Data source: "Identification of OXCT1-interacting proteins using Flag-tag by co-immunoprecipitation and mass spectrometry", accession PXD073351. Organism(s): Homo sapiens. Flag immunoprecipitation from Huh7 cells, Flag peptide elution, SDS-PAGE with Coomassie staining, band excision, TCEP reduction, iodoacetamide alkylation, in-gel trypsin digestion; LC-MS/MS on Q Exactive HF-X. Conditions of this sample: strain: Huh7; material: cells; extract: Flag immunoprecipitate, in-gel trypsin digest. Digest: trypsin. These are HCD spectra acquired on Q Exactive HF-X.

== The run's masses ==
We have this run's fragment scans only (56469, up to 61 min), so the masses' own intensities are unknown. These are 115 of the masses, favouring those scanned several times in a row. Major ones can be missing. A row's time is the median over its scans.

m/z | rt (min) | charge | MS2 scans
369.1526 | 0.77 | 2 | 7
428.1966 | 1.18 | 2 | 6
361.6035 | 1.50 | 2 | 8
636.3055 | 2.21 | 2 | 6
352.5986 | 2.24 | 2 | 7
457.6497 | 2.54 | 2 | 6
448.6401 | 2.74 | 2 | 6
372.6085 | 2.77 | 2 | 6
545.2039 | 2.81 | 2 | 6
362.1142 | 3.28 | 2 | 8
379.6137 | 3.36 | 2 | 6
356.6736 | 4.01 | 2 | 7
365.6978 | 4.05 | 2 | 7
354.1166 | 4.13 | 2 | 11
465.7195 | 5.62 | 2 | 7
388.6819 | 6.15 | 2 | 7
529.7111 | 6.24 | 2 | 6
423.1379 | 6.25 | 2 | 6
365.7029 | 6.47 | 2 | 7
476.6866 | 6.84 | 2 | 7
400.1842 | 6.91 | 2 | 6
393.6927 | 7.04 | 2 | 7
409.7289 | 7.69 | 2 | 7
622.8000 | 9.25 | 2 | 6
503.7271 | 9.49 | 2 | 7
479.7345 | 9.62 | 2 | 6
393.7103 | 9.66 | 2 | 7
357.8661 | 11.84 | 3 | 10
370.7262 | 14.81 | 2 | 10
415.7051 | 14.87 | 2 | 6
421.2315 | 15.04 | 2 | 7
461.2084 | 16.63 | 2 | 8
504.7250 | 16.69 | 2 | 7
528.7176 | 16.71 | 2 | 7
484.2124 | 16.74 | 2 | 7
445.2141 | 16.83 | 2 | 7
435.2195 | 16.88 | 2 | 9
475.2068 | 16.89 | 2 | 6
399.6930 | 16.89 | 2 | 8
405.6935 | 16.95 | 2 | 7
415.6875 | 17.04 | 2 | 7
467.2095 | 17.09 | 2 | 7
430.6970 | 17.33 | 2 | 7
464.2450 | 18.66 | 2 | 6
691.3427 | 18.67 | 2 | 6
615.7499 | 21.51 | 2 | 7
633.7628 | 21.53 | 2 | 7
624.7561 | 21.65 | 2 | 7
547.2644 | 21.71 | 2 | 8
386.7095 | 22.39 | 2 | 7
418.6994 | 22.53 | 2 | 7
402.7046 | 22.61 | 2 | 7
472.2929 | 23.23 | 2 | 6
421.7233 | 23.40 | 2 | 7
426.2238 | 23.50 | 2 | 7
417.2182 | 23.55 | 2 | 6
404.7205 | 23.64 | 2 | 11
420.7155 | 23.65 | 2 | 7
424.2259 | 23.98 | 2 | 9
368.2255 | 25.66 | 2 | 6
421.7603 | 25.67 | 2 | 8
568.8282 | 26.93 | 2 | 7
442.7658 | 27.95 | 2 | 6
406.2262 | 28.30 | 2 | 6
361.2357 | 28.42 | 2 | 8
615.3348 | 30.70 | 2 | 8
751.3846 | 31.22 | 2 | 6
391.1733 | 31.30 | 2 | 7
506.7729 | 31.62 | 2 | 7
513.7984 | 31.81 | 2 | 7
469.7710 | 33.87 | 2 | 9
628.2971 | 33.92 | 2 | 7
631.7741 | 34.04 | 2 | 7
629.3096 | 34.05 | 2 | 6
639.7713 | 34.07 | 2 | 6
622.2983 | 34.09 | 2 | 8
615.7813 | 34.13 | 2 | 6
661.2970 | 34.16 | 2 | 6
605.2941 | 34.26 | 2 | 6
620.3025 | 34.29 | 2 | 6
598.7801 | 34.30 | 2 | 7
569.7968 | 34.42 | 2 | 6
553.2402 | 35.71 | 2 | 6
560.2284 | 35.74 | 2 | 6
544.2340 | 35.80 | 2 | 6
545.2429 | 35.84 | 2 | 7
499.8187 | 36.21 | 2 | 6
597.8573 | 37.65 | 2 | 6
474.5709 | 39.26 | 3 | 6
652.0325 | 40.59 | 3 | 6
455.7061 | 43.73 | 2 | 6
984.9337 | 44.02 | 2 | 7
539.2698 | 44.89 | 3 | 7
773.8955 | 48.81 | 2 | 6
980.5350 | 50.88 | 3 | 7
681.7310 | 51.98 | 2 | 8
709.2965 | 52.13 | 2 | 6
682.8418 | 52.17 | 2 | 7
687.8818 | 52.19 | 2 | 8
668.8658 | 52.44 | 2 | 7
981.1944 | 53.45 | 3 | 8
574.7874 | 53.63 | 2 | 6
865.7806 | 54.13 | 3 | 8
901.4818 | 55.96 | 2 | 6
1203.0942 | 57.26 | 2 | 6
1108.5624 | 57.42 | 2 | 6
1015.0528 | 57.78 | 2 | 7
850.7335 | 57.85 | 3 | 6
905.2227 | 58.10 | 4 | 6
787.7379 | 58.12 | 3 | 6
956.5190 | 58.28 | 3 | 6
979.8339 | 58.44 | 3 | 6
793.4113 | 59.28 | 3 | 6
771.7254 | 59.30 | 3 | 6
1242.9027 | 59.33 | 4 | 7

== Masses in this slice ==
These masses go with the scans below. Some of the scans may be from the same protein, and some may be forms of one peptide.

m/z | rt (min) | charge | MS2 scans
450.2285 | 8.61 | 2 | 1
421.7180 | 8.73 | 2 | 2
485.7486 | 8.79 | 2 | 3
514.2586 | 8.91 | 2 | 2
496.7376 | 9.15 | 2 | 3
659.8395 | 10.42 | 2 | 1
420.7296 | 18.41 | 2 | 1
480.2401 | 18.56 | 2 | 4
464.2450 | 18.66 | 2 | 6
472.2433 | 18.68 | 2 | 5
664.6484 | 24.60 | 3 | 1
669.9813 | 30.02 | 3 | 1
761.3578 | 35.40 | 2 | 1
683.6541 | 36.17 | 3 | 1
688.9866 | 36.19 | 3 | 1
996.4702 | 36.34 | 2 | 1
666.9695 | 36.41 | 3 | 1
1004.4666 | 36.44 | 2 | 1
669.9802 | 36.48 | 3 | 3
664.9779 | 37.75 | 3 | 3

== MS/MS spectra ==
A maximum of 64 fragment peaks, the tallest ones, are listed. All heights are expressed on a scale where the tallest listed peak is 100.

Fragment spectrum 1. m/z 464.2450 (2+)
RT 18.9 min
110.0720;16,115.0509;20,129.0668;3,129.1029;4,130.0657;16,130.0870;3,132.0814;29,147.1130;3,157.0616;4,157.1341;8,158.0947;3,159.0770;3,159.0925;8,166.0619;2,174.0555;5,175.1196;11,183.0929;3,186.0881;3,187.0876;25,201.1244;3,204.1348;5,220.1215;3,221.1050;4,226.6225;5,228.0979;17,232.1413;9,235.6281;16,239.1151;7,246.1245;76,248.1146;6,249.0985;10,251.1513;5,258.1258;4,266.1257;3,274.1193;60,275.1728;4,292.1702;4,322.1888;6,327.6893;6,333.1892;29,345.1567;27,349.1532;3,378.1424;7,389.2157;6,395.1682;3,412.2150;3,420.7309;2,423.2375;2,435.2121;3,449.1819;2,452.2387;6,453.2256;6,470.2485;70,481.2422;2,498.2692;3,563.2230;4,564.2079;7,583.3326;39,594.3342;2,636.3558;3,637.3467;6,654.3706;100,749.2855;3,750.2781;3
Match: SWAIHTGR (0.99)
From: Interferon regulatory factor 1 (IRF1, P10914)
Ion assignments:
654.3706 y6+
246.1245 a2+
470.2485 y4+
274.1193 b2+
583.3326 y5+
333.1892 y3+
345.1567 b3+
110.0720 Imm-H
235.6281 y4++
175.1196 y1+
232.1413 y2+
159.0925 Imm-W
239.1151 internal HT
322.1888 internal AIH
327.6893 y6++
453.2256 y4-NH3+
452.2387 y4-H2O+
637.3467 y6-NH3+
226.6225 y4-H2O++
251.1513 internal IH
221.1050 internal HT-H2O
292.1702 y5++
258.1258 internal WA
158.0947 y1-NH3+
159.0770 internal TG
412.2150 y7-NH3++
636.3558 y6-H2O+
423.2375 internal AIHT
420.7309 y7++

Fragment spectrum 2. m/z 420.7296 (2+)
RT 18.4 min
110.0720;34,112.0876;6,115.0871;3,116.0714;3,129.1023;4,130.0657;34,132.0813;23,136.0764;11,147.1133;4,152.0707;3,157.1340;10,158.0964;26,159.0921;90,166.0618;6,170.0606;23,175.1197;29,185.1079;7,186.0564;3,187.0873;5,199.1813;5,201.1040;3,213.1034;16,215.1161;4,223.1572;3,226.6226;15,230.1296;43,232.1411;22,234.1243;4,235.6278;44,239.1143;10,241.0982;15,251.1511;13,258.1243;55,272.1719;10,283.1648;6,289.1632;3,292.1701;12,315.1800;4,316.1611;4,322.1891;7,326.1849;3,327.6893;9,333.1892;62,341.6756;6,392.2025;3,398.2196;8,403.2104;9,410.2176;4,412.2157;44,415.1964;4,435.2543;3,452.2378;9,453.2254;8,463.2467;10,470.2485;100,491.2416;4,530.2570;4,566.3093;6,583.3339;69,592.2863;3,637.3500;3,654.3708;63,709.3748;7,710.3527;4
Relative to scan 1, this peptide measures about 87.03 Da lighter. Shared peaks include that scan's y2+, y3+, y4+, y4++, y5+, y5++, y6+ and y6++. Moved by the same mass: scan 1's b3+ to 258.1243 (b2+ here).
Match: WAIHTGR (0.99)
From: Interferon regulatory factor 1 (IRF1, P10914)
Ion assignments:
470.2485 y4+
159.0921 Imm-W
583.3339 y5+
654.3708 y6+
333.1892 y3+
258.1243 b2+
235.6278 y4++
412.2157 parent-NH3++
230.1296 a2+
110.0720 Imm-H
175.1197 y1+
232.1411 y2+
226.6226 y4-H2O++
251.1511 internal IH
292.1701 y5++
239.1143 internal HT
452.2378 y4-H2O+
327.6893 y6++
453.2254 y4-NH3+
322.1891 internal AIH
283.1648 y5-H2O++
112.0876 Imm-R-NH3
566.3093 y5-NH3+
315.1800 y3-H2O+
316.1611 y3-NH3+
215.1161 y2-NH3+
223.1572 internal IH-CO
637.3500 y6-NH3+

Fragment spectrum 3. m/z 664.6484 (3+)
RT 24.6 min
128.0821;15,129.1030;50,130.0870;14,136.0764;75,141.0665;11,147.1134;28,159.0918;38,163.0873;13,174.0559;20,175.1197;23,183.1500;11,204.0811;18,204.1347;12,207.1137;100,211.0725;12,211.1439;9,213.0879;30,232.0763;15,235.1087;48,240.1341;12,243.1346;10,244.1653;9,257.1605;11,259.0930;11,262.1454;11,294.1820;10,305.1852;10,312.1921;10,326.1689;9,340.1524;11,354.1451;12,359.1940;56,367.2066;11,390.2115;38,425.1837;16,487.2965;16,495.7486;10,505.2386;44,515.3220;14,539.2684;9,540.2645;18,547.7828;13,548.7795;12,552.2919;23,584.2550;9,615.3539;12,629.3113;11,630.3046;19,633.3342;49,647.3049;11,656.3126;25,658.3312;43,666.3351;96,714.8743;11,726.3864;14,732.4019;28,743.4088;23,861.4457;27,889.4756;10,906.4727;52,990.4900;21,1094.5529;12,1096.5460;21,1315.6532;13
Match: C[Carbamidomethyl]AMNSLPDIEEVKDQSR (0.99)
From: Interferon regulatory factor 1 (IRF1, P10914)
Ion assignments:
633.3342 y5+
505.2386 y4+
658.3312 y11++
390.2115 y3+
732.4019 y6+
861.4457 y7+
552.2919 y9++
175.1197 y1+
990.4900 y8+
204.0811 a2+
232.0763 b2+
1315.6532 y11+
714.8743 y12++
495.7486 y8++
584.2550 internal PDIEE

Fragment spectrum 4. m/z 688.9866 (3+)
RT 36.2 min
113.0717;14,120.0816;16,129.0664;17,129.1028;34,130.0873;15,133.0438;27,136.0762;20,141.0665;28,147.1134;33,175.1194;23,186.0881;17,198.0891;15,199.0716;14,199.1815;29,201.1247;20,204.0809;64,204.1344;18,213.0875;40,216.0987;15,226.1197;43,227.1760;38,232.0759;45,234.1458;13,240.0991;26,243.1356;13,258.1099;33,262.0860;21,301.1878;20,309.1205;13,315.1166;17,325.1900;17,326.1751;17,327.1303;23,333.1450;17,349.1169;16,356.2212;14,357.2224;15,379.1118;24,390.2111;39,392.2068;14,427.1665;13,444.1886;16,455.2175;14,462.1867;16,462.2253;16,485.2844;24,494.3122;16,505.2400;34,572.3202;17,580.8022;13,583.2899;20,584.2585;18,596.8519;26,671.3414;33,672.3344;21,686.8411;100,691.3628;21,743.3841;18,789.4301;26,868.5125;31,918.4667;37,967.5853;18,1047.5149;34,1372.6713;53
Against scan 3, this peptide measures about 73.01 Da heavier. Shared peaks include that scan's b2+, y1+, y3+ and y4+.
Match: C[Carbamidomethyl]AM[Oxidation]NSLPDIEEVK[Carbamidomethyl]DQSR (0.70)
From: Interferon regulatory factor 1 (IRF1, P10914), if the peptide is right
Ion assignments:
686.8411 y11++
204.0809 a2+
1372.6713 y11+
232.0759 b2+
390.2111 y3+
918.4667 y7+
1047.5149 y8+
505.2400 y4+
133.0438 a1+
789.4301 y6+
379.1118 b3+
175.1194 y1+
743.3841 y12++
584.2585 internal PDIEE
326.1751 internal LPD
349.1169 internal M[Oxidation]NS
455.2175 internal PDIE
580.8022 y9++

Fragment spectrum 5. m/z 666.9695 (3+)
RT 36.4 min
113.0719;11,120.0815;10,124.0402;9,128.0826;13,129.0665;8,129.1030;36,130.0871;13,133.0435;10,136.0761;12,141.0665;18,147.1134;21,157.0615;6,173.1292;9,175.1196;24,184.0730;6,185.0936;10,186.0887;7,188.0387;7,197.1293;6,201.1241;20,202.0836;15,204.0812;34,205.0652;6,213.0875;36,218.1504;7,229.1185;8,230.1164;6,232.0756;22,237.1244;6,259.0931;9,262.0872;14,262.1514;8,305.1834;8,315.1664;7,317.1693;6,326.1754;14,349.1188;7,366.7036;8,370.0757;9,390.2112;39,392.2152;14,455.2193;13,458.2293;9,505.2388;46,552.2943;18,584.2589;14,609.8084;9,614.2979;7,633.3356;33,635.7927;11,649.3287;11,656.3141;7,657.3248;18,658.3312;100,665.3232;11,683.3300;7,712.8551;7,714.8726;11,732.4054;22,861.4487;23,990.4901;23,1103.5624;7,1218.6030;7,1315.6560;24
Relative to scan 3, this peptide measures about 6.96 Da heavier. Recurring here: that scan's y5+, y6+, y7+, y8+, y9++, y11+, y11++ and y12++.
Match: C[Trioxidation]AM[Oxidation]NSLPDIEEVKDQSR (0.85)
From: Interferon regulatory factor 1 (IRF1, P10914)
Ion assignments:
658.3312 y11++
505.2388 y4+
390.2112 y3+
213.0875 internal PD
633.3356 y5+
175.1196 y1+
1315.6560 y11+
990.4901 y8+
861.4487 y7+
732.4054 y6+
201.1241 internal SL
552.2943 y9++
202.0836 internal NS
326.1754 internal LPD
262.0872 internal M[Oxidation]N
584.2589 internal PDIEE
455.2193 internal PDIE
649.3287 y11-H2O++
714.8726 y12++
185.0936 internal PD-CO
259.0931 internal EE
370.0757 b3+
609.8084 y10++
173.1292 internal SL-CO
366.7036 y6++
262.1514 y2+
229.1185 internal DI
315.1664 internal NSL
1218.6030 y10+
683.3300 internal PDIEEV
349.1188 internal M[Oxidation]NS
317.1693 y5++
184.0730 internal NS-H2O

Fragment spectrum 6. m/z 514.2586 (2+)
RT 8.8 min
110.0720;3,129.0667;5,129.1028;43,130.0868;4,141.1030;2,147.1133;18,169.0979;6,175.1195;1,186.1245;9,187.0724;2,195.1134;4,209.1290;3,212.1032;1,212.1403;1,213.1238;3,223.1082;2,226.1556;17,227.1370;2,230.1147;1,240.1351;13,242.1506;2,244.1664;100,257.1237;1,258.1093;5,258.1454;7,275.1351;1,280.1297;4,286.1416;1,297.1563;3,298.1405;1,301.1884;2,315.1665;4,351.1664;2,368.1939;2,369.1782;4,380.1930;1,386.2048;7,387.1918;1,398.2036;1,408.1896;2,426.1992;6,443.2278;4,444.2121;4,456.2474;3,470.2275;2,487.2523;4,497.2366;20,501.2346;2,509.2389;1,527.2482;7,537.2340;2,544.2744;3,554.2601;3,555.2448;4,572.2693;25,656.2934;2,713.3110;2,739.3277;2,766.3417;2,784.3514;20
Match: AGEKE[Carbamidomethyl]PDPK (0.40) or AGEK[Carbamidomethyl]EPDPK (0.35)
From: Interferon regulatory factor 1 (IRF1, P10914), if the peptide is right
Ion assignments, assuming the first:
244.1664 y2+
129.1028 y1-H2O+
572.2693 b5+
784.3514 b7+
147.1133 y1+
226.1556 y2-H2O+
240.1351 internal EK-H2O
386.2048 b4+
527.2482 internal KE[Carbamidomethyl]PD
258.1454 internal EK
426.1992 internal EKE[Carbamidomethyl]-H2O
258.1093 b3+
129.0667 b2+
555.2448 b5-NH3+
369.1782 b4-NH3+
315.1665 internal KE[Carbamidomethyl]
444.2121 internal EKE[Carbamidomethyl]
130.0868 y1-NH3+
544.2744 a5+
456.2474 y4+
297.1563 internal KE[Carbamidomethyl]-H2O
554.2601 b5-H2O+
187.0724 internal GE
227.1370 y2-NH3+
766.3417 b7-H2O+
368.1939 b4-H2O+
470.2275 y8-NH3++
501.2346 internal GEKE[Carbamidomethyl]
230.1147 a3+

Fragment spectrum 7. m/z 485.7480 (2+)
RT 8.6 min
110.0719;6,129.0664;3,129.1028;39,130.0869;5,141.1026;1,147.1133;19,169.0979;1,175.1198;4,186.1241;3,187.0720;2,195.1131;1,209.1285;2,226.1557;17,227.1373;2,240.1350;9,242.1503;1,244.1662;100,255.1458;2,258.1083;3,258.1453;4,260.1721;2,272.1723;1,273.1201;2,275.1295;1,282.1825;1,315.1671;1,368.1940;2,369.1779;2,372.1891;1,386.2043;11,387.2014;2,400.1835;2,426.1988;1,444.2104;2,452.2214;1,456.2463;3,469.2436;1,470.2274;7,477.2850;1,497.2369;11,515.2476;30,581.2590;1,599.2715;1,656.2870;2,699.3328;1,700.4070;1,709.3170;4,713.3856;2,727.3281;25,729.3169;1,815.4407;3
Match: AGEKEPDPK (0.99)
From: Interferon regulatory factor 1 (IRF1, P10914)
Ion assignments:
244.1662 y2+
129.1028 y1-H2O+
515.2476 b5+
727.3281 b7+
147.1133 y1+
226.1557 y2-H2O+
497.2369 b5-H2O+
386.2043 b4+
240.1350 internal EK-H2O
470.2274 internal KEPD
130.0869 y1-NH3+
709.3170 b7-H2O+
258.1453 internal EK
258.1083 b3+
129.0664 b2+
456.2463 y4+
369.1779 b4-NH3+
368.1940 b4-H2O+
227.1373 y2-NH3+
187.0720 internal GE
444.2104 internal GEKE
713.3856 y6+
315.1671 internal GEK
699.3328 a7+

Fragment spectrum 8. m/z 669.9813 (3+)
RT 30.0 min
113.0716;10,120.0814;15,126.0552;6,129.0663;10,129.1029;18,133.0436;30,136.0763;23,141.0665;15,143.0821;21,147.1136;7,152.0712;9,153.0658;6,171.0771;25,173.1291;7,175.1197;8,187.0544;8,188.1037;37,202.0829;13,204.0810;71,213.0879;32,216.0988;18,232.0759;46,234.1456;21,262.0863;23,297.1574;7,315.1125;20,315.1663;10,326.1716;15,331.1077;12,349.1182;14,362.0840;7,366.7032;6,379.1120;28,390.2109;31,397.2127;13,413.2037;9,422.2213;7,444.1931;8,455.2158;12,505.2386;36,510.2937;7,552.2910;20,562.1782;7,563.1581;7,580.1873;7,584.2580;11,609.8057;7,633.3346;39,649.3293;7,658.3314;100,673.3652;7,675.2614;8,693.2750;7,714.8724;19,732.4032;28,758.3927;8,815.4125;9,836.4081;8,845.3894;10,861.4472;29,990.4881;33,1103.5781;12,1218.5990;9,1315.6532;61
Relative to scan 5, this peptide measures about 9.04 Da heavier. Shared peaks include that scan's y7+, y8+, y9++, y10+, y10++, y11+, y11++ and y12++. Moved by the same mass: that scan's b3+ to 379.1120.
Match: C[Carbamidomethyl]AM[Oxidation]NSLPDIEEVKDQSR (0.99)
From: Interferon regulatory factor 1 (IRF1, P10914)
Ion assignments:
658.3314 y11++
204.0810 a2+
1315.6532 y11+
232.0759 b2+
633.3346 y5+
188.1037 internal QS-CO
505.2386 y4+
990.4881 y8+
213.0879 internal PD
390.2109 y3+
133.0436 a1+
861.4472 y7+
732.4032 y6+
379.1120 b3+
262.0863 internal M[Oxidation]N
552.2910 y9++
315.1125 b3-CH4SO+
714.8724 y12++
216.0988 internal QS
326.1716 internal LPD
349.1182 internal M[Oxidation]NS
202.0829 internal NS
455.2158 internal PDIE
1103.5781 y9+
331.1077 internal M[Oxidation]NS-H2O
584.2580 internal PDIEE
315.1663 internal NSL
1218.5990 y10+
413.2037 internal SLPD
815.4125 y14++
175.1197 y1+
675.2614 b6-H2O+
758.3927 y13++
563.1581 b5-NH3+
580.1873 b5+
609.8057 y10++
649.3293 y11-H2O++
297.1574 internal NSL-H2O
562.1782 b5-H2O+
693.2750 b6+
422.2213 y7-H2O++
366.7032 y6++

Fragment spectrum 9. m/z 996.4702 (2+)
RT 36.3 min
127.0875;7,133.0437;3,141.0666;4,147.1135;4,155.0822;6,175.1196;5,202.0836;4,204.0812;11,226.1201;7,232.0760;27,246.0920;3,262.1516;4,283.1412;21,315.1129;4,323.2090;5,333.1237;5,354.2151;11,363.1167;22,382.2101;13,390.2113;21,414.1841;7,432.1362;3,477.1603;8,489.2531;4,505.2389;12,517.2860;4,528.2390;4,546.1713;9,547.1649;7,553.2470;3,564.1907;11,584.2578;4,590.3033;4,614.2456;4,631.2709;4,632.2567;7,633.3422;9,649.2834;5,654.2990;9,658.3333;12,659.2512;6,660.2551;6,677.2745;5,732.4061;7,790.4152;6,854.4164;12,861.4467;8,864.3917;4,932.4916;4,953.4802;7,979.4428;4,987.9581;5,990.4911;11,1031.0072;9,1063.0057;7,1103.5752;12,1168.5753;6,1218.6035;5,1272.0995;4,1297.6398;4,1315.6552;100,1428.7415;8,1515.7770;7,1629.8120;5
The same neutral mass as scan 3, in a different charge state, but 12 min later. The peaks in common include that scan's y1+, y3+, y4+, y6+, y7+, y8+, y11+ and y11++.
Match: C[Carbamidomethyl]AMNSLPDIEEVKDQSR (0.99)
From: Interferon regulatory factor 1 (IRF1, P10914)
Ion assignments:
1315.6552 y11+
232.0760 b2+
363.1167 b3+
390.2113 y3+
505.2389 y4+
1103.5752 y9+
658.3333 y11++
990.4911 y8+
204.0812 a2+
564.1907 b5+
1428.7415 y12+
477.1603 b4+
861.4467 y7+
732.4061 y6+
1515.7770 y13+
547.1649 b5-NH3+
660.2551 b6-NH3+
987.9581 parent-NH3++
1218.6035 y10+
677.2745 b6+
333.1237 internal MNS
649.2834 a6+
1629.8120 y14+
175.1196 y1+
584.2578 internal PDIEE
202.0836 internal NS
1297.6398 y11-H2O+
315.1129 internal MNS-H2O
262.1516 y2+
133.0437 a1+
246.0920 internal MN

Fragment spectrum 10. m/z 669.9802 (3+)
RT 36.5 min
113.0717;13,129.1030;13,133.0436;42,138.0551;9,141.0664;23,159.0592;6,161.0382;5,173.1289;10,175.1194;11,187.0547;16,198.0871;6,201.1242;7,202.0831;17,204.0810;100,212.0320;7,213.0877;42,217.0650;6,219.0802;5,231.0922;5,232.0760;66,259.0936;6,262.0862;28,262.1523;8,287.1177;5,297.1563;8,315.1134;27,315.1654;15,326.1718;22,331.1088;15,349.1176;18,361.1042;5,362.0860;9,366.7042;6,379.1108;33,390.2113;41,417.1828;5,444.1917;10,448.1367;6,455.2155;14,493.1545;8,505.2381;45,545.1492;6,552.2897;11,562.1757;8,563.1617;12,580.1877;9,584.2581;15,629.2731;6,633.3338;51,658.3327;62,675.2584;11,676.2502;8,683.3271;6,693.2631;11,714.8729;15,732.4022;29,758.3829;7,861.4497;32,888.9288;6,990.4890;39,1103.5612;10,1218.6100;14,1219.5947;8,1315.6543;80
Same precursor as scan 8, but 6 min later. Shared peaks include scan 8's y7+, y8+, y9++, y10+, y11+, y11++, y12++ and y13++.
Match: C[Carbamidomethyl]AM[Oxidation]NSLPDIEEVKDQSR (0.99)
From: Interferon regulatory factor 1 (IRF1, P10914)
Ion assignments:
204.0810 a2+
1315.6543 y11+
232.0760 b2+
658.3327 y11++
633.3338 y5+
505.2381 y4+
213.0877 internal PD
133.0436 a1+
390.2113 y3+
990.4890 y8+
379.1108 b3+
861.4497 y7+
732.4022 y6+
262.0862 internal M[Oxidation]N
315.1134 b3-CH4SO+
326.1718 internal LPD
349.1176 internal M[Oxidation]NS
202.0831 internal NS
714.8729 y12++
331.1088 internal M[Oxidation]NS-H2O
315.1654 internal NSL
584.2581 internal PDIEE
455.2155 internal PDIE
1218.6100 y10+
563.1617 b5-NH3+
175.1194 y1+
552.2897 y9++
675.2584 b6-H2O+
173.1289 internal SL-CO
580.1877 b5+
562.1757 b5-H2O+
262.1523 y2+
297.1563 internal NSL-H2O
676.2502 b6-NH3+
493.1545 b4+
758.3829 y13++
201.1242 internal SL
629.2731 b6-CH4SO+
888.9288 y15++
683.3271 internal PDIEEV
259.0936 internal EE
366.7042 y6++
361.1042 b3-H2O+
219.0802 internal AM[Oxidation]

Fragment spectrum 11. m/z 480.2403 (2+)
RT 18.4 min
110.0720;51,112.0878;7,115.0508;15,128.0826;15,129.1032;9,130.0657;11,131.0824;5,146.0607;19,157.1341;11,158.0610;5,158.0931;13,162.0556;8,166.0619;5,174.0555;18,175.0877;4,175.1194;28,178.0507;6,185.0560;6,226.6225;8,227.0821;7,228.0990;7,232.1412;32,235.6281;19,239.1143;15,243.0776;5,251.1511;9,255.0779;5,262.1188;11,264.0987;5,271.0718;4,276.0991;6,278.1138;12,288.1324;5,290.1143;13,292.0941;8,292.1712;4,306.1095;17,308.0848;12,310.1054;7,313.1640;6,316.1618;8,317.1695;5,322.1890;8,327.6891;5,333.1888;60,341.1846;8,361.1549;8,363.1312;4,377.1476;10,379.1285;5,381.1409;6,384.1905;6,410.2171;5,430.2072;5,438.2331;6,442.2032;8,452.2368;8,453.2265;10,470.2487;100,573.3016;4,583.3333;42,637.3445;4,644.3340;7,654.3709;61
Against scan 1, this peptide measures about 31.99 Da heavier. Recurring here: that scan's y2+, y3+, y4+, y4++, y5+, y5++, y6+ and y6++. Moved by the same mass: that scan's b2+ to 306.1095, b3+ to 377.1476.
Match: SW[Dioxidation]AIHTGR (0.90)
From: Interferon regulatory factor 1 (IRF1, P10914)
Ion assignments:
470.2487 y4+
654.3709 y6+
333.1888 y3+
110.0720 Imm-H
583.3333 y5+
232.1412 y2+
175.1194 y1+
235.6281 y4++
306.1095 b2+
239.1143 internal HT
158.0931 y1-NH3+
290.1143 internal W[Dioxidation]A
278.1138 a2+
262.1188 internal W[Dioxidation]A-CO
453.2265 y4-NH3+
377.1476 b3+
251.1511 internal IH
316.1618 y3-NH3+
322.1890 internal AIH
226.6225 y4-H2O++
452.2368 y4-H2O+
112.0878 Imm-R-NH3
327.6891 y6++
292.1712 y5++
637.3445 y6-NH3+

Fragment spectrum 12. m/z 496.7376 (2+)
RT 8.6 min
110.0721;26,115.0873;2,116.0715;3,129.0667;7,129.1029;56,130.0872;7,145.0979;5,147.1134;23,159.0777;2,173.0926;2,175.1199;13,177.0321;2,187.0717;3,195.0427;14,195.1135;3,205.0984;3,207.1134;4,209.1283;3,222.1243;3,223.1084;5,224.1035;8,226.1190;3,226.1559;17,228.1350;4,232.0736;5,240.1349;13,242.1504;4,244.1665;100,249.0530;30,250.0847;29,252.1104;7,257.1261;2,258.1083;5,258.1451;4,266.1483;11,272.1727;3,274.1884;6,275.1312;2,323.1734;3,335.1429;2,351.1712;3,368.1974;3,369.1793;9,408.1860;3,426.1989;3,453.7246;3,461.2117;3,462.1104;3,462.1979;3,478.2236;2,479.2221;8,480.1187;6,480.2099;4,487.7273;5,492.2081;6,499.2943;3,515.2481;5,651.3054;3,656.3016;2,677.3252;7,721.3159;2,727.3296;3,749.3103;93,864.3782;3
Compared with scan 7, this peptide measures about 21.98 Da heavier. The peaks in common include that scan's b2+, b3+, b5+, y1+ and y2+. Shifted by that mass: that scan's b7+ to 749.3103, y4+ to 478.2236.
Match: AGEKEPDPK with a sodium ion in place of a proton (+21.982 Da) (unlocalised) (0.90)
From: Interferon regulatory factor 1 (IRF1, P10914)
Ion assignments:
244.1665 y2+
749.3103 b7+
129.1029 y1-H2O+
147.1134 y1+
226.1559 y2-H2O+
240.1349 internal EK-H2O
369.1793 b4-NH3+
129.0667 b2+
130.0872 y1-NH3+
492.2081 internal KEPD[Cation:Na]
258.1083 b3+
515.2481 b5+
487.7273 parent-H2O++
258.1451 internal EK
187.0717 internal GE
368.1974 b4-H2O+
721.3159 a7+
159.0777 internal GE-CO
478.2236 y4+

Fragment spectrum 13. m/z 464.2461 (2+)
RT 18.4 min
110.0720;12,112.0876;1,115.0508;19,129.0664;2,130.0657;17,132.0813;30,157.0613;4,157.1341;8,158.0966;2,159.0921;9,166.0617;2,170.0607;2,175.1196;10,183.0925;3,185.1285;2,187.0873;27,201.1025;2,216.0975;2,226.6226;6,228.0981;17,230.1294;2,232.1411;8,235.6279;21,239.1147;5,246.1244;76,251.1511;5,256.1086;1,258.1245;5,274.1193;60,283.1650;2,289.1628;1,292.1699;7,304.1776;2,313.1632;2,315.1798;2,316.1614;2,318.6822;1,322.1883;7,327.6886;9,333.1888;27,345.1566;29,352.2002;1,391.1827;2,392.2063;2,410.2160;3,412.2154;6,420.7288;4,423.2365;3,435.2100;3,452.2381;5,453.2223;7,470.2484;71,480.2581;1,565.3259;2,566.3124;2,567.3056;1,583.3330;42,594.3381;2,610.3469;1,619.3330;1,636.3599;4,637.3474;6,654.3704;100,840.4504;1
Same precursor as scan 1. Recurring here: scan 1's y3+, y4+, y4++, y5+, y5++, y6+, y6++ and y7++.
Match: SWAIHTGR (0.99)
From: Interferon regulatory factor 1 (IRF1, P10914)
Ion assignments:
654.3704 y6+
246.1244 a2+
470.2484 y4+
274.1193 b2+
583.3330 y5+
345.1566 b3+
333.1888 y3+
235.6279 y4++
110.0720 Imm-H
175.1196 y1+
159.0921 Imm-W
327.6886 y6++
232.1411 y2+
157.1341 internal AI-CO
322.1883 internal AIH
453.2223 y4-NH3+
292.1699 y5++
226.6226 y4-H2O++
412.2154 y7-NH3++
637.3474 y6-NH3+
239.1147 internal HT
452.2381 y4-H2O+
258.1245 internal WA
251.1511 internal IH
420.7288 y7++
636.3599 y6-H2O+
423.2365 internal AIHT
316.1614 y3-NH3+
283.1650 y5-H2O++
230.1294 internal WA-CO
185.1285 internal AI
565.3259 y5-H2O+
315.1798 y3-H2O+
112.0876 Imm-R-NH3
256.1086 b2-H2O+
318.6822 y6-H2O++
352.2002 internal IHT
840.4504 y7+

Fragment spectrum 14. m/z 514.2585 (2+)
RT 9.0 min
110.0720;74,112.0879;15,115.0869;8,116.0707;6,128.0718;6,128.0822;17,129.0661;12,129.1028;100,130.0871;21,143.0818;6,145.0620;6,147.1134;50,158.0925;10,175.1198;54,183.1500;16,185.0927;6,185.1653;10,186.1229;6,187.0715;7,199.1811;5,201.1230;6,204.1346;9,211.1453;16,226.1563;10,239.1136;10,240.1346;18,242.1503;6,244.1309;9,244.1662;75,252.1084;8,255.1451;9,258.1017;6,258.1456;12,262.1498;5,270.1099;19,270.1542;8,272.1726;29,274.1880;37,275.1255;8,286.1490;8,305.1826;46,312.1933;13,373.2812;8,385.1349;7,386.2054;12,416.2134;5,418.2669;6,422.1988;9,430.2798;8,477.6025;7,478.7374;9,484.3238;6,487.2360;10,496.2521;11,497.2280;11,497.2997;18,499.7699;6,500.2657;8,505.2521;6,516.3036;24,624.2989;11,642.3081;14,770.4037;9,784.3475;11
Against scan 7, this peptide measures about 57.02 Da heavier. Recurring here: scan 7's b2+, b4+, y1+ and y2+. Moved by the same mass: that scan's b7+ to 784.3475, y6+ to 770.4037.
Match: AGEKEPD[Carbamidomethyl]PK (0.60) or AGEKE[Carbamidomethyl]PDPK (0.10)
From: Interferon regulatory factor 1 (IRF1, P10914), if the peptide is right
Ion assignments, assuming the first:
129.1028 y1-H2O+
244.1662 y2+
147.1134 y1+
130.0871 y1-NH3+
642.3081 y5+
129.0661 b2+
386.2054 b4+
784.3475 b7+
624.2989 y5-H2O+
226.1563 y2-H2O+
770.4037 y6+
478.7374 y8++
185.0927 b4-NH3++
505.2521 parent-H2O++
416.2134 y3+

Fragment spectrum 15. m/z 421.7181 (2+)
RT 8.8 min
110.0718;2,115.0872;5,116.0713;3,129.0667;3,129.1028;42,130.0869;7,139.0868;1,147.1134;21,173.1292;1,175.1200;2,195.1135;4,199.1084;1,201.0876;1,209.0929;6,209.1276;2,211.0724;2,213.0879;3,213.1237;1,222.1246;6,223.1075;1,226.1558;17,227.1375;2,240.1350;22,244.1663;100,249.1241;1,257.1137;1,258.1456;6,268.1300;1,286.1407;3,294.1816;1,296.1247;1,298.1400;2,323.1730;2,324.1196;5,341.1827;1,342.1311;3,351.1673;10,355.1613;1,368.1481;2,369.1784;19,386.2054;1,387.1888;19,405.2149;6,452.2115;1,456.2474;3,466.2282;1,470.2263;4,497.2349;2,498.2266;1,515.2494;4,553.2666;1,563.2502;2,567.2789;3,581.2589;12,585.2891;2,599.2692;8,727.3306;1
Compared with scan 7, this peptide measures about 128.06 Da lighter. Shared peaks include scan 7's y1+, y2+ and y4+. Moved by the same mass: scan 7's b4+ to 258.1456 (b2+ here), b5+ to 387.1888 (b3+ here), b7+ to 599.2692 (b5+ here).
Match: EKEPDPK (0.95)
From: Interferon regulatory factor 1 (IRF1, P10914)
Ion assignments:
244.1663 y2+
129.1028 y1-H2O+
240.1350 b2-H2O+
147.1134 y1+
369.1784 b3-H2O+
387.1888 b3+
226.1558 y2-H2O+
581.2589 b5-H2O+
599.2692 b5+
130.0869 y1-NH3+
258.1456 b2+
324.1196 internal EPD-H2O
470.2263 internal KEPD
456.2474 y4+
213.0879 internal PD
567.2789 y5-H2O+
342.1311 internal EPD
585.2891 y5+
227.1375 y2-NH3+
341.1827 y3-H2O+
466.2282 b4-H2O+

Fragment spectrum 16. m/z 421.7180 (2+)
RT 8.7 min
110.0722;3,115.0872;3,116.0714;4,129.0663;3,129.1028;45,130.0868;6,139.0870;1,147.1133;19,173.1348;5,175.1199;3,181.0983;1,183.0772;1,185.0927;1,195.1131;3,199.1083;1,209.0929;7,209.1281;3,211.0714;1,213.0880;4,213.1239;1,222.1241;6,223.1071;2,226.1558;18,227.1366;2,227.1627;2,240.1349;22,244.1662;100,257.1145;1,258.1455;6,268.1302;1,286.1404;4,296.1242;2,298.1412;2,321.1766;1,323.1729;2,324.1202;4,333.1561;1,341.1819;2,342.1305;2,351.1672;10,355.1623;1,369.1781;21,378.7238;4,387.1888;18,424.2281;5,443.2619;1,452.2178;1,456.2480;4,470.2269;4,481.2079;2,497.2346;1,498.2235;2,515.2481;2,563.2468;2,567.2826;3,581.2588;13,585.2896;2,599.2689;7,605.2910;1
The same precursor as scan 15 and at about the same time. The peaks in common include scan 15's b2+, b3+, b5+, y1+, y2+, y4+ and y5+.
Match: EKEPDPK (0.90)
From: Interferon regulatory factor 1 (IRF1, P10914)
Ion assignments:
244.1662 y2+
129.1028 y1-H2O+
240.1349 b2-H2O+
369.1781 b3-H2O+
147.1133 y1+
387.1888 b3+
226.1558 y2-H2O+
581.2588 b5-H2O+
599.2689 b5+
130.0868 y1-NH3+
258.1455 b2+
213.0880 internal PD
324.1202 internal EPD-H2O
470.2269 internal KEPD
456.2480 y4+
567.2826 y5-H2O+
227.1366 y2-NH3+
585.2896 y5+
342.1305 internal EPD
341.1819 y3-H2O+
185.0927 internal PD-CO

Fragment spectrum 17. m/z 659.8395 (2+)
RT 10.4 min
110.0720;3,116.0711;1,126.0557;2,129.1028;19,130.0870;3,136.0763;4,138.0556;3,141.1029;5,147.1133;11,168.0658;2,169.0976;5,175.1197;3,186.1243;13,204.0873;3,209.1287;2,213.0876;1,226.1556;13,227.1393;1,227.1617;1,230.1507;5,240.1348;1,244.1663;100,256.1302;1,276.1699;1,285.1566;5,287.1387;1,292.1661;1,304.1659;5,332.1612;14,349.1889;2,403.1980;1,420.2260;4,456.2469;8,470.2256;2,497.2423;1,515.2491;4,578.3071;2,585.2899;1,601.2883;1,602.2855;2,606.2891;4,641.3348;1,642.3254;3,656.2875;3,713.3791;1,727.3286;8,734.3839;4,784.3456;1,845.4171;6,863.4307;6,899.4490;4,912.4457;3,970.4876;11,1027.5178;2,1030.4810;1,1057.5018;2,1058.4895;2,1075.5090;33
Compared with scan 7, the neutral mass is about 348.18 Da heavier. Shared peaks include scan 7's y1+, y2+, y4+ and y6+. Moved by the same mass: that scan's b3+ to 606.2891 (b5+ here), b4+ to 734.3839 (b6+ here), b5+ to 863.4307 (b7+ here), b7+ to 1075.5090 (b9+ here).
Match: YK[Carbamidomethyl]AGEKEPDPK (0.70)
From: Interferon regulatory factor 1 (IRF1, P10914), if the peptide is right
Ion assignments:
244.1663 y2+
1075.5090 b9+
129.1028 y1-H2O+
332.1612 b2-NH3+
226.1556 y2-H2O+
970.4876 y9+
147.1133 y1+
456.2469 y4+
863.4307 b7+
845.4171 b7-H2O+
899.4490 y8+
420.2260 b3+
606.2891 b5+
734.3839 b6+
136.0763 Imm-Y
130.0870 y1-NH3+
470.2256 internal KEPD
349.1889 b2+
578.3071 y10++
1057.5018 b9-H2O+
1058.4895 b9-NH3+
227.1617 y2-H2O+ isotope
585.2899 y5+
713.3791 y6+
403.1980 b3-NH3+
227.1393 y2-NH3+
213.0876 internal PD

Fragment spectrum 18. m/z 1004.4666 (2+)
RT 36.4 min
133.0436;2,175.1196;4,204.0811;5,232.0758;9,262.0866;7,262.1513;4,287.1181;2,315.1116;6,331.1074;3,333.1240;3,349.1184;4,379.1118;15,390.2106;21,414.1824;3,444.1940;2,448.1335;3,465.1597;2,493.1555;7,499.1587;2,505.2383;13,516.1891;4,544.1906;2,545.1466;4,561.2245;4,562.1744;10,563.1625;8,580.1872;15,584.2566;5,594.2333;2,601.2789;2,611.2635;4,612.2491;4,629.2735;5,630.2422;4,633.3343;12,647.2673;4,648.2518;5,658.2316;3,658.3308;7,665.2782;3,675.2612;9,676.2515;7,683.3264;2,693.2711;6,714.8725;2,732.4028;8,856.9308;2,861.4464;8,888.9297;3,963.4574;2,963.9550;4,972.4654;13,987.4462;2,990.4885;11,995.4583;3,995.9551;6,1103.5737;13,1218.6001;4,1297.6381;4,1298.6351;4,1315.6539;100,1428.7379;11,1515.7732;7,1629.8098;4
Same neutral mass as scan 10, in a different charge state and at about the same time. Shared peaks include scan 10's y6+, y7+, y8+, y10+, y11+, y11++, y12++ and y15++.
Match: C[Carbamidomethyl]AM[Oxidation]NSLPDIEEVKDQSR (0.99)
From: Interferon regulatory factor 1 (IRF1, P10914)
Ion assignments:
1315.6539 y11+
390.2106 y3+
379.1118 b3+
580.1872 b5+
1103.5737 y9+
972.4654 parent-CH4SO++
505.2383 y4+
633.3343 y5+
990.4885 y8+
1428.7379 y12+
562.1744 b5-H2O+
232.0758 b2+
675.2612 b6-H2O+
563.1625 b5-NH3+
861.4464 y7+
732.4028 y6+
676.2515 b6-NH3+
493.1555 b4+
262.0866 internal M[Oxidation]N
658.3308 y11++
1515.7732 y13+
995.9551 parent-NH3++
693.2711 b6+
315.1116 b3-CH4SO+
584.2566 internal PDIEE
629.2735 b6-CH4SO+
204.0811 a2+
175.1196 y1+
349.1184 internal M[Oxidation]NS
1218.6001 y10+
1298.6351 y11-NH3+
1629.8098 y14+
262.1513 y2+
1297.6381 y11-H2O+
516.1891 b5-CH4SO+
331.1074 internal M[Oxidation]NS-H2O
665.2782 a6+
995.4583 parent-H2O++
333.1240 internal AM[Oxidation]N
888.9297 y15++
133.0436 a1+
683.3264 internal PDIEEV
465.1597 a4+
714.8725 y12++
856.9308 y15-CH4SO++

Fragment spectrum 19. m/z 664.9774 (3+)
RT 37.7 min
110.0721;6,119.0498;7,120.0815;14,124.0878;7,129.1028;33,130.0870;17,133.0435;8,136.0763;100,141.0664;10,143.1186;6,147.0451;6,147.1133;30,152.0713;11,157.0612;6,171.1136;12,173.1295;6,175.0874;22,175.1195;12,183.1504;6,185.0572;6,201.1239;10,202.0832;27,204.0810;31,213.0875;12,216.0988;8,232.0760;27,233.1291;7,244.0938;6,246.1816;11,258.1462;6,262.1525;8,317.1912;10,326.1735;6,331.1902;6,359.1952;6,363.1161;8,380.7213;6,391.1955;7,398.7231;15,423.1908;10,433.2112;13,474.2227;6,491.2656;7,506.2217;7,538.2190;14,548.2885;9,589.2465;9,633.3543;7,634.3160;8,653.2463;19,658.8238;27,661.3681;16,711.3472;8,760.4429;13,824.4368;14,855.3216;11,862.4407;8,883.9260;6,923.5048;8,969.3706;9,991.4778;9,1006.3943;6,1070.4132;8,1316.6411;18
Relative to scan 9, the neutral mass is about 0.98 Da heavier. The peaks in common include scan 9's b2+, b3+, y1+ and y2+. Shifted by that mass: that scan's y3+ to 391.1955, y4+ to 506.2217, y7+ to 862.4407, y8+ to 991.4778, y11+ to 1316.6411.
Match: C[Carbamidomethyl]AMNSLPDIEEVKDQ[Deamidated]SR (0.99)
From: Interferon regulatory factor 1 (IRF1, P10914)
Ion assignments:
204.0810 a2+
658.8238 y11++
232.0760 b2+
1316.6411 y11+
175.1195 y1+
991.4778 y8+
133.0435 a1+
634.3160 y5+
862.4407 y7+
262.1525 y2+
363.1161 b3+
506.2217 y4+
391.1955 y3+
326.1735 internal LPD

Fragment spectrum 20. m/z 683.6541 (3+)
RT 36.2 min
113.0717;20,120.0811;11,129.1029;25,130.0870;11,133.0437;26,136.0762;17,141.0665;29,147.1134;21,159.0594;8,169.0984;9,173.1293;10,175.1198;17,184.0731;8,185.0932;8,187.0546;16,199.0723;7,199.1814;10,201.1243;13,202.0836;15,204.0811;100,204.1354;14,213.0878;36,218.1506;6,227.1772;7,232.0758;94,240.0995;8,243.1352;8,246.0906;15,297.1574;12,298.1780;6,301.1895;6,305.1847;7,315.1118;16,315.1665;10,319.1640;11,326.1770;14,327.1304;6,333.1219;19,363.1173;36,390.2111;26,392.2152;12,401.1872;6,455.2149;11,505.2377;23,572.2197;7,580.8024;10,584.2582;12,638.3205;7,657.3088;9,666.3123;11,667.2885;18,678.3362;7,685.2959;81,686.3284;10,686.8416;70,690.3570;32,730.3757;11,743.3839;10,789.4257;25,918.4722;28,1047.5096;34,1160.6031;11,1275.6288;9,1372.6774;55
Compared with scan 9, this peptide measures about 57.01 Da heavier. Recurring here: scan 9's b2+, b3+, y1+, y3+ and y4+. Moved by the same mass: scan 9's y6+ to 789.4257, y7+ to 918.4722, y8+ to 1047.5096, y9+ to 1160.6031, y10+ to 1275.6288.
Match: C[Carbamidomethyl]AMNSLPDIEEVK[Carbamidomethyl]DQSR (0.90)
From: Interferon regulatory factor 1 (IRF1, P10914)
Ion assignments:
204.0811 a2+
232.0758 b2+
686.8416 y11++
1372.6774 y11+
363.1173 b3+
213.0878 internal PD
1047.5096 y8+
690.3570 y5+
918.4722 y7+
133.0437 a1+
390.2111 y3+
789.4257 y6+
505.2377 y4+
333.1219 internal MNS
175.1198 y1+
315.1118 internal MNS-H2O
246.0906 internal MN
202.0836 internal NS
201.1243 internal SL
584.2582 internal PDIEE
297.1574 internal NSL-H2O
1160.6031 y9+
455.2149 internal PDIE
315.1665 internal NSL
743.3839 y12++
580.8024 y9++
173.1293 internal SL-CO
1275.6288 y10+
185.0932 internal PD-CO
243.1352 internal IE
184.0731 internal NS-H2O
638.3205 y10++
298.1780 internal SLP

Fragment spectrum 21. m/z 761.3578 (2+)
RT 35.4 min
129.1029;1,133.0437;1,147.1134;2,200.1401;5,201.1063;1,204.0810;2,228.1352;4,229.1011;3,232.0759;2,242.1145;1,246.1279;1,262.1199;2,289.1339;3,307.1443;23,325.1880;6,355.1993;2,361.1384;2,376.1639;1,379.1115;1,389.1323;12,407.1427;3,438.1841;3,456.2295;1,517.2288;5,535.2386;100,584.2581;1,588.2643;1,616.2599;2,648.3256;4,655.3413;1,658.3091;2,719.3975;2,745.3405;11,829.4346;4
Relative to scan 18, this peptide measures about 486.22 Da lighter. Recurring here: scan 18's b2+ and b3+. Moved by the same mass: scan 18's y5+ to 147.1134 (y1+ here), y11+ to 829.4346 (y7+ here).
Match: C[Carbamidomethyl]AM[Oxidation]NSLPDIEEVK (0.90)
From: Interferon regulatory factor 1 (IRF1, P10914) (or a close relative)
Ion assignments:
829.4346 y7+
204.0810 a2+
147.1134 y1+
232.0759 b2+
133.0437 a1+
129.1029 y1-H2O+
379.1115 b3+

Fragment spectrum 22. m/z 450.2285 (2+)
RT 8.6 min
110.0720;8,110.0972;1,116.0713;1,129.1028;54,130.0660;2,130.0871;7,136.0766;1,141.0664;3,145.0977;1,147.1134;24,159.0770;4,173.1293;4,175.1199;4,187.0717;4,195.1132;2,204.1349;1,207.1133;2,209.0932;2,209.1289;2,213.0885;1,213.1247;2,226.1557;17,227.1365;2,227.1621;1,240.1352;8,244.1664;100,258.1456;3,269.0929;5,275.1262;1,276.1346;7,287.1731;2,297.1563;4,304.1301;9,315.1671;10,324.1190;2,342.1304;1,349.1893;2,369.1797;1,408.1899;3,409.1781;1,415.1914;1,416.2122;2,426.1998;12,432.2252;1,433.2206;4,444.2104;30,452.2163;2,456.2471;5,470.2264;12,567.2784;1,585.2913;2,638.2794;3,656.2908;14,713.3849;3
Compared with scan 15, the neutral mass is about 57.02 Da heavier. Shared peaks include that scan's y1+, y2+, y4+ and y5+. Moved by the same mass: that scan's b2+ to 315.1671 (b3+ here), b3+ to 444.2104 (b4+ here), b5+ to 656.2908 (b6+ here).
Match: GEKEPDPK (0.99)
From: Interferon regulatory factor 1 (IRF1, P10914)
Ion assignments:
244.1664 y2+
129.1028 y1-H2O+
444.2104 b4+
147.1134 y1+
226.1557 y2-H2O+
656.2908 b6+
426.1998 b4-H2O+
470.2264 internal KEPD
315.1671 b3+
240.1352 internal EK-H2O
130.0871 y1-NH3+
456.2471 y4+
159.0770 a2+
297.1563 b3-H2O+
187.0717 b2+
638.2794 b6-H2O+
258.1456 internal EK
713.3849 y6+
416.2122 a4+
287.1731 a3+
324.1190 internal EPD-H2O
585.2913 y5+
227.1365 y2-NH3+
567.2784 y5-H2O+
213.0885 internal PD
342.1304 internal EPD

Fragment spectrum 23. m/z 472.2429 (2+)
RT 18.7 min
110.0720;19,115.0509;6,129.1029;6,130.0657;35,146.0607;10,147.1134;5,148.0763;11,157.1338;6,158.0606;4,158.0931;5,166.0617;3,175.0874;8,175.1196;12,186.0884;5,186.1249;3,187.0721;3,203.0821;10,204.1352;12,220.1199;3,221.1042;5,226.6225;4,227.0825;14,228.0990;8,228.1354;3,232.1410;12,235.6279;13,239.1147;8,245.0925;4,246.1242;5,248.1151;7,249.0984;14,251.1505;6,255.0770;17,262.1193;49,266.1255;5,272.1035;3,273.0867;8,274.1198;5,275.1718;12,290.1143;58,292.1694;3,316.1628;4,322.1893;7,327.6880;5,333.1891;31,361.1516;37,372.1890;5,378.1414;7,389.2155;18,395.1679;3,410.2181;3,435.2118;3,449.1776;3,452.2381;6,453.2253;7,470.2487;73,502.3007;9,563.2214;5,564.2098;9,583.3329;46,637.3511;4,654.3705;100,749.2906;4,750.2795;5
Compared with scan 13, the neutral mass is about 15.99 Da heavier. The peaks in common include scan 13's y2+, y3+, y4+, y4++, y5+, y5++, y6+ and y6++. Shifted by that mass: scan 13's b2+ to 290.1143, b3+ to 361.1516.
Match: SW[Oxidation]AIHTGR (0.75)
From: Interferon regulatory factor 1 (IRF1, P10914), if the peptide is right
Ion assignments:
654.3705 y6+
470.2487 y4+
290.1143 b2+
262.1193 a2+
583.3329 y5+
361.1516 b3+
333.1891 y3+
110.0720 Imm-H
235.6279 y4++
232.1410 y2+
175.1196 y1+
239.1147 internal HT
322.1893 internal AIH
453.2253 y4-NH3+
251.1505 internal IH
452.2381 y4-H2O+
221.1042 internal HT-H2O
158.0931 y1-NH3+
327.6880 y6++
246.1242 internal W[Oxidation]A-CO
274.1198 internal W[Oxidation]A
226.6225 y4-H2O++
316.1628 y3-NH3+
272.1035 b2-H2O+
292.1694 y5++

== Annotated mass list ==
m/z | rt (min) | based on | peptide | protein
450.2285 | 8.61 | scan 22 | GEKEPDPK | IRF1
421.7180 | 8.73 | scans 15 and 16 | EKEPDPK | IRF1
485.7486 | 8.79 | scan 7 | AGEKEPDPK | IRF1
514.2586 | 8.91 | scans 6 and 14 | AGEKEPD[Carbamidomethyl]PK (uncertain) | IRF1, if the peptide is right
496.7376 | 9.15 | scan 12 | AGEKEPDPK, carrying a sodium ion in place of a proton (+21.982 Da) at an undetermined site | IRF1
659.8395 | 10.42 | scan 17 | YK[Carbamidomethyl]AGEKEPDPK (uncertain) | IRF1, if the peptide is right
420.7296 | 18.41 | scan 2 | WAIHTGR | IRF1
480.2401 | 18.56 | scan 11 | SW[Dioxidation]AIHTGR | IRF1
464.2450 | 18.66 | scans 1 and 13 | SWAIHTGR | IRF1
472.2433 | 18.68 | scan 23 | SW[Oxidation]AIHTGR (uncertain) | IRF1, if the peptide is right
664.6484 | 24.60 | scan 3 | C[Carbamidomethyl]AMNSLPDIEEVKDQSR | IRF1
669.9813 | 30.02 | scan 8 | C[Carbamidomethyl]AM[Oxidation]NSLPDIEEVKDQSR | IRF1
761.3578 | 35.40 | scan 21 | C[Carbamidomethyl]AM[Oxidation]NSLPDIEEVK | IRF1 (or a close relative)
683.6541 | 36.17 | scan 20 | C[Carbamidomethyl]AMNSLPDIEEVK[Carbamidomethyl]DQSR | IRF1
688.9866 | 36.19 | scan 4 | C[Carbamidomethyl]AM[Oxidation]NSLPDIEEVK[Carbamidomethyl]DQSR (uncertain) | IRF1, if the peptide is right
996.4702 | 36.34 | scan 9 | C[Carbamidomethyl]AMNSLPDIEEVKDQSR | IRF1
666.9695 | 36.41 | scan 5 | C[Trioxidation]AM[Oxidation]NSLPDIEEVKDQSR | IRF1
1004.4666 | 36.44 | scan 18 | C[Carbamidomethyl]AM[Oxidation]NSLPDIEEVKDQSR | IRF1
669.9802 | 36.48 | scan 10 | C[Carbamidomethyl]AM[Oxidation]NSLPDIEEVKDQSR | IRF1
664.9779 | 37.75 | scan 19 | C[Carbamidomethyl]AMNSLPDIEEVKDQ[Deamidated]SR | IRF1

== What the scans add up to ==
- Scans 1, 2, 3, 5, 7, 8, 9, 10, 11, 12, 13, 15, 16, 18, 19, 20, 21 and 22: 7 peptides of Interferon regulatory factor 1 (IRF1, P10914). These scans cover residues 57-64, 67-75 and 83-99 of its 325 residues. 1 of the peptides could also come from a close relative. Scans 4, 6, 14, 17 and 23 may belong here too.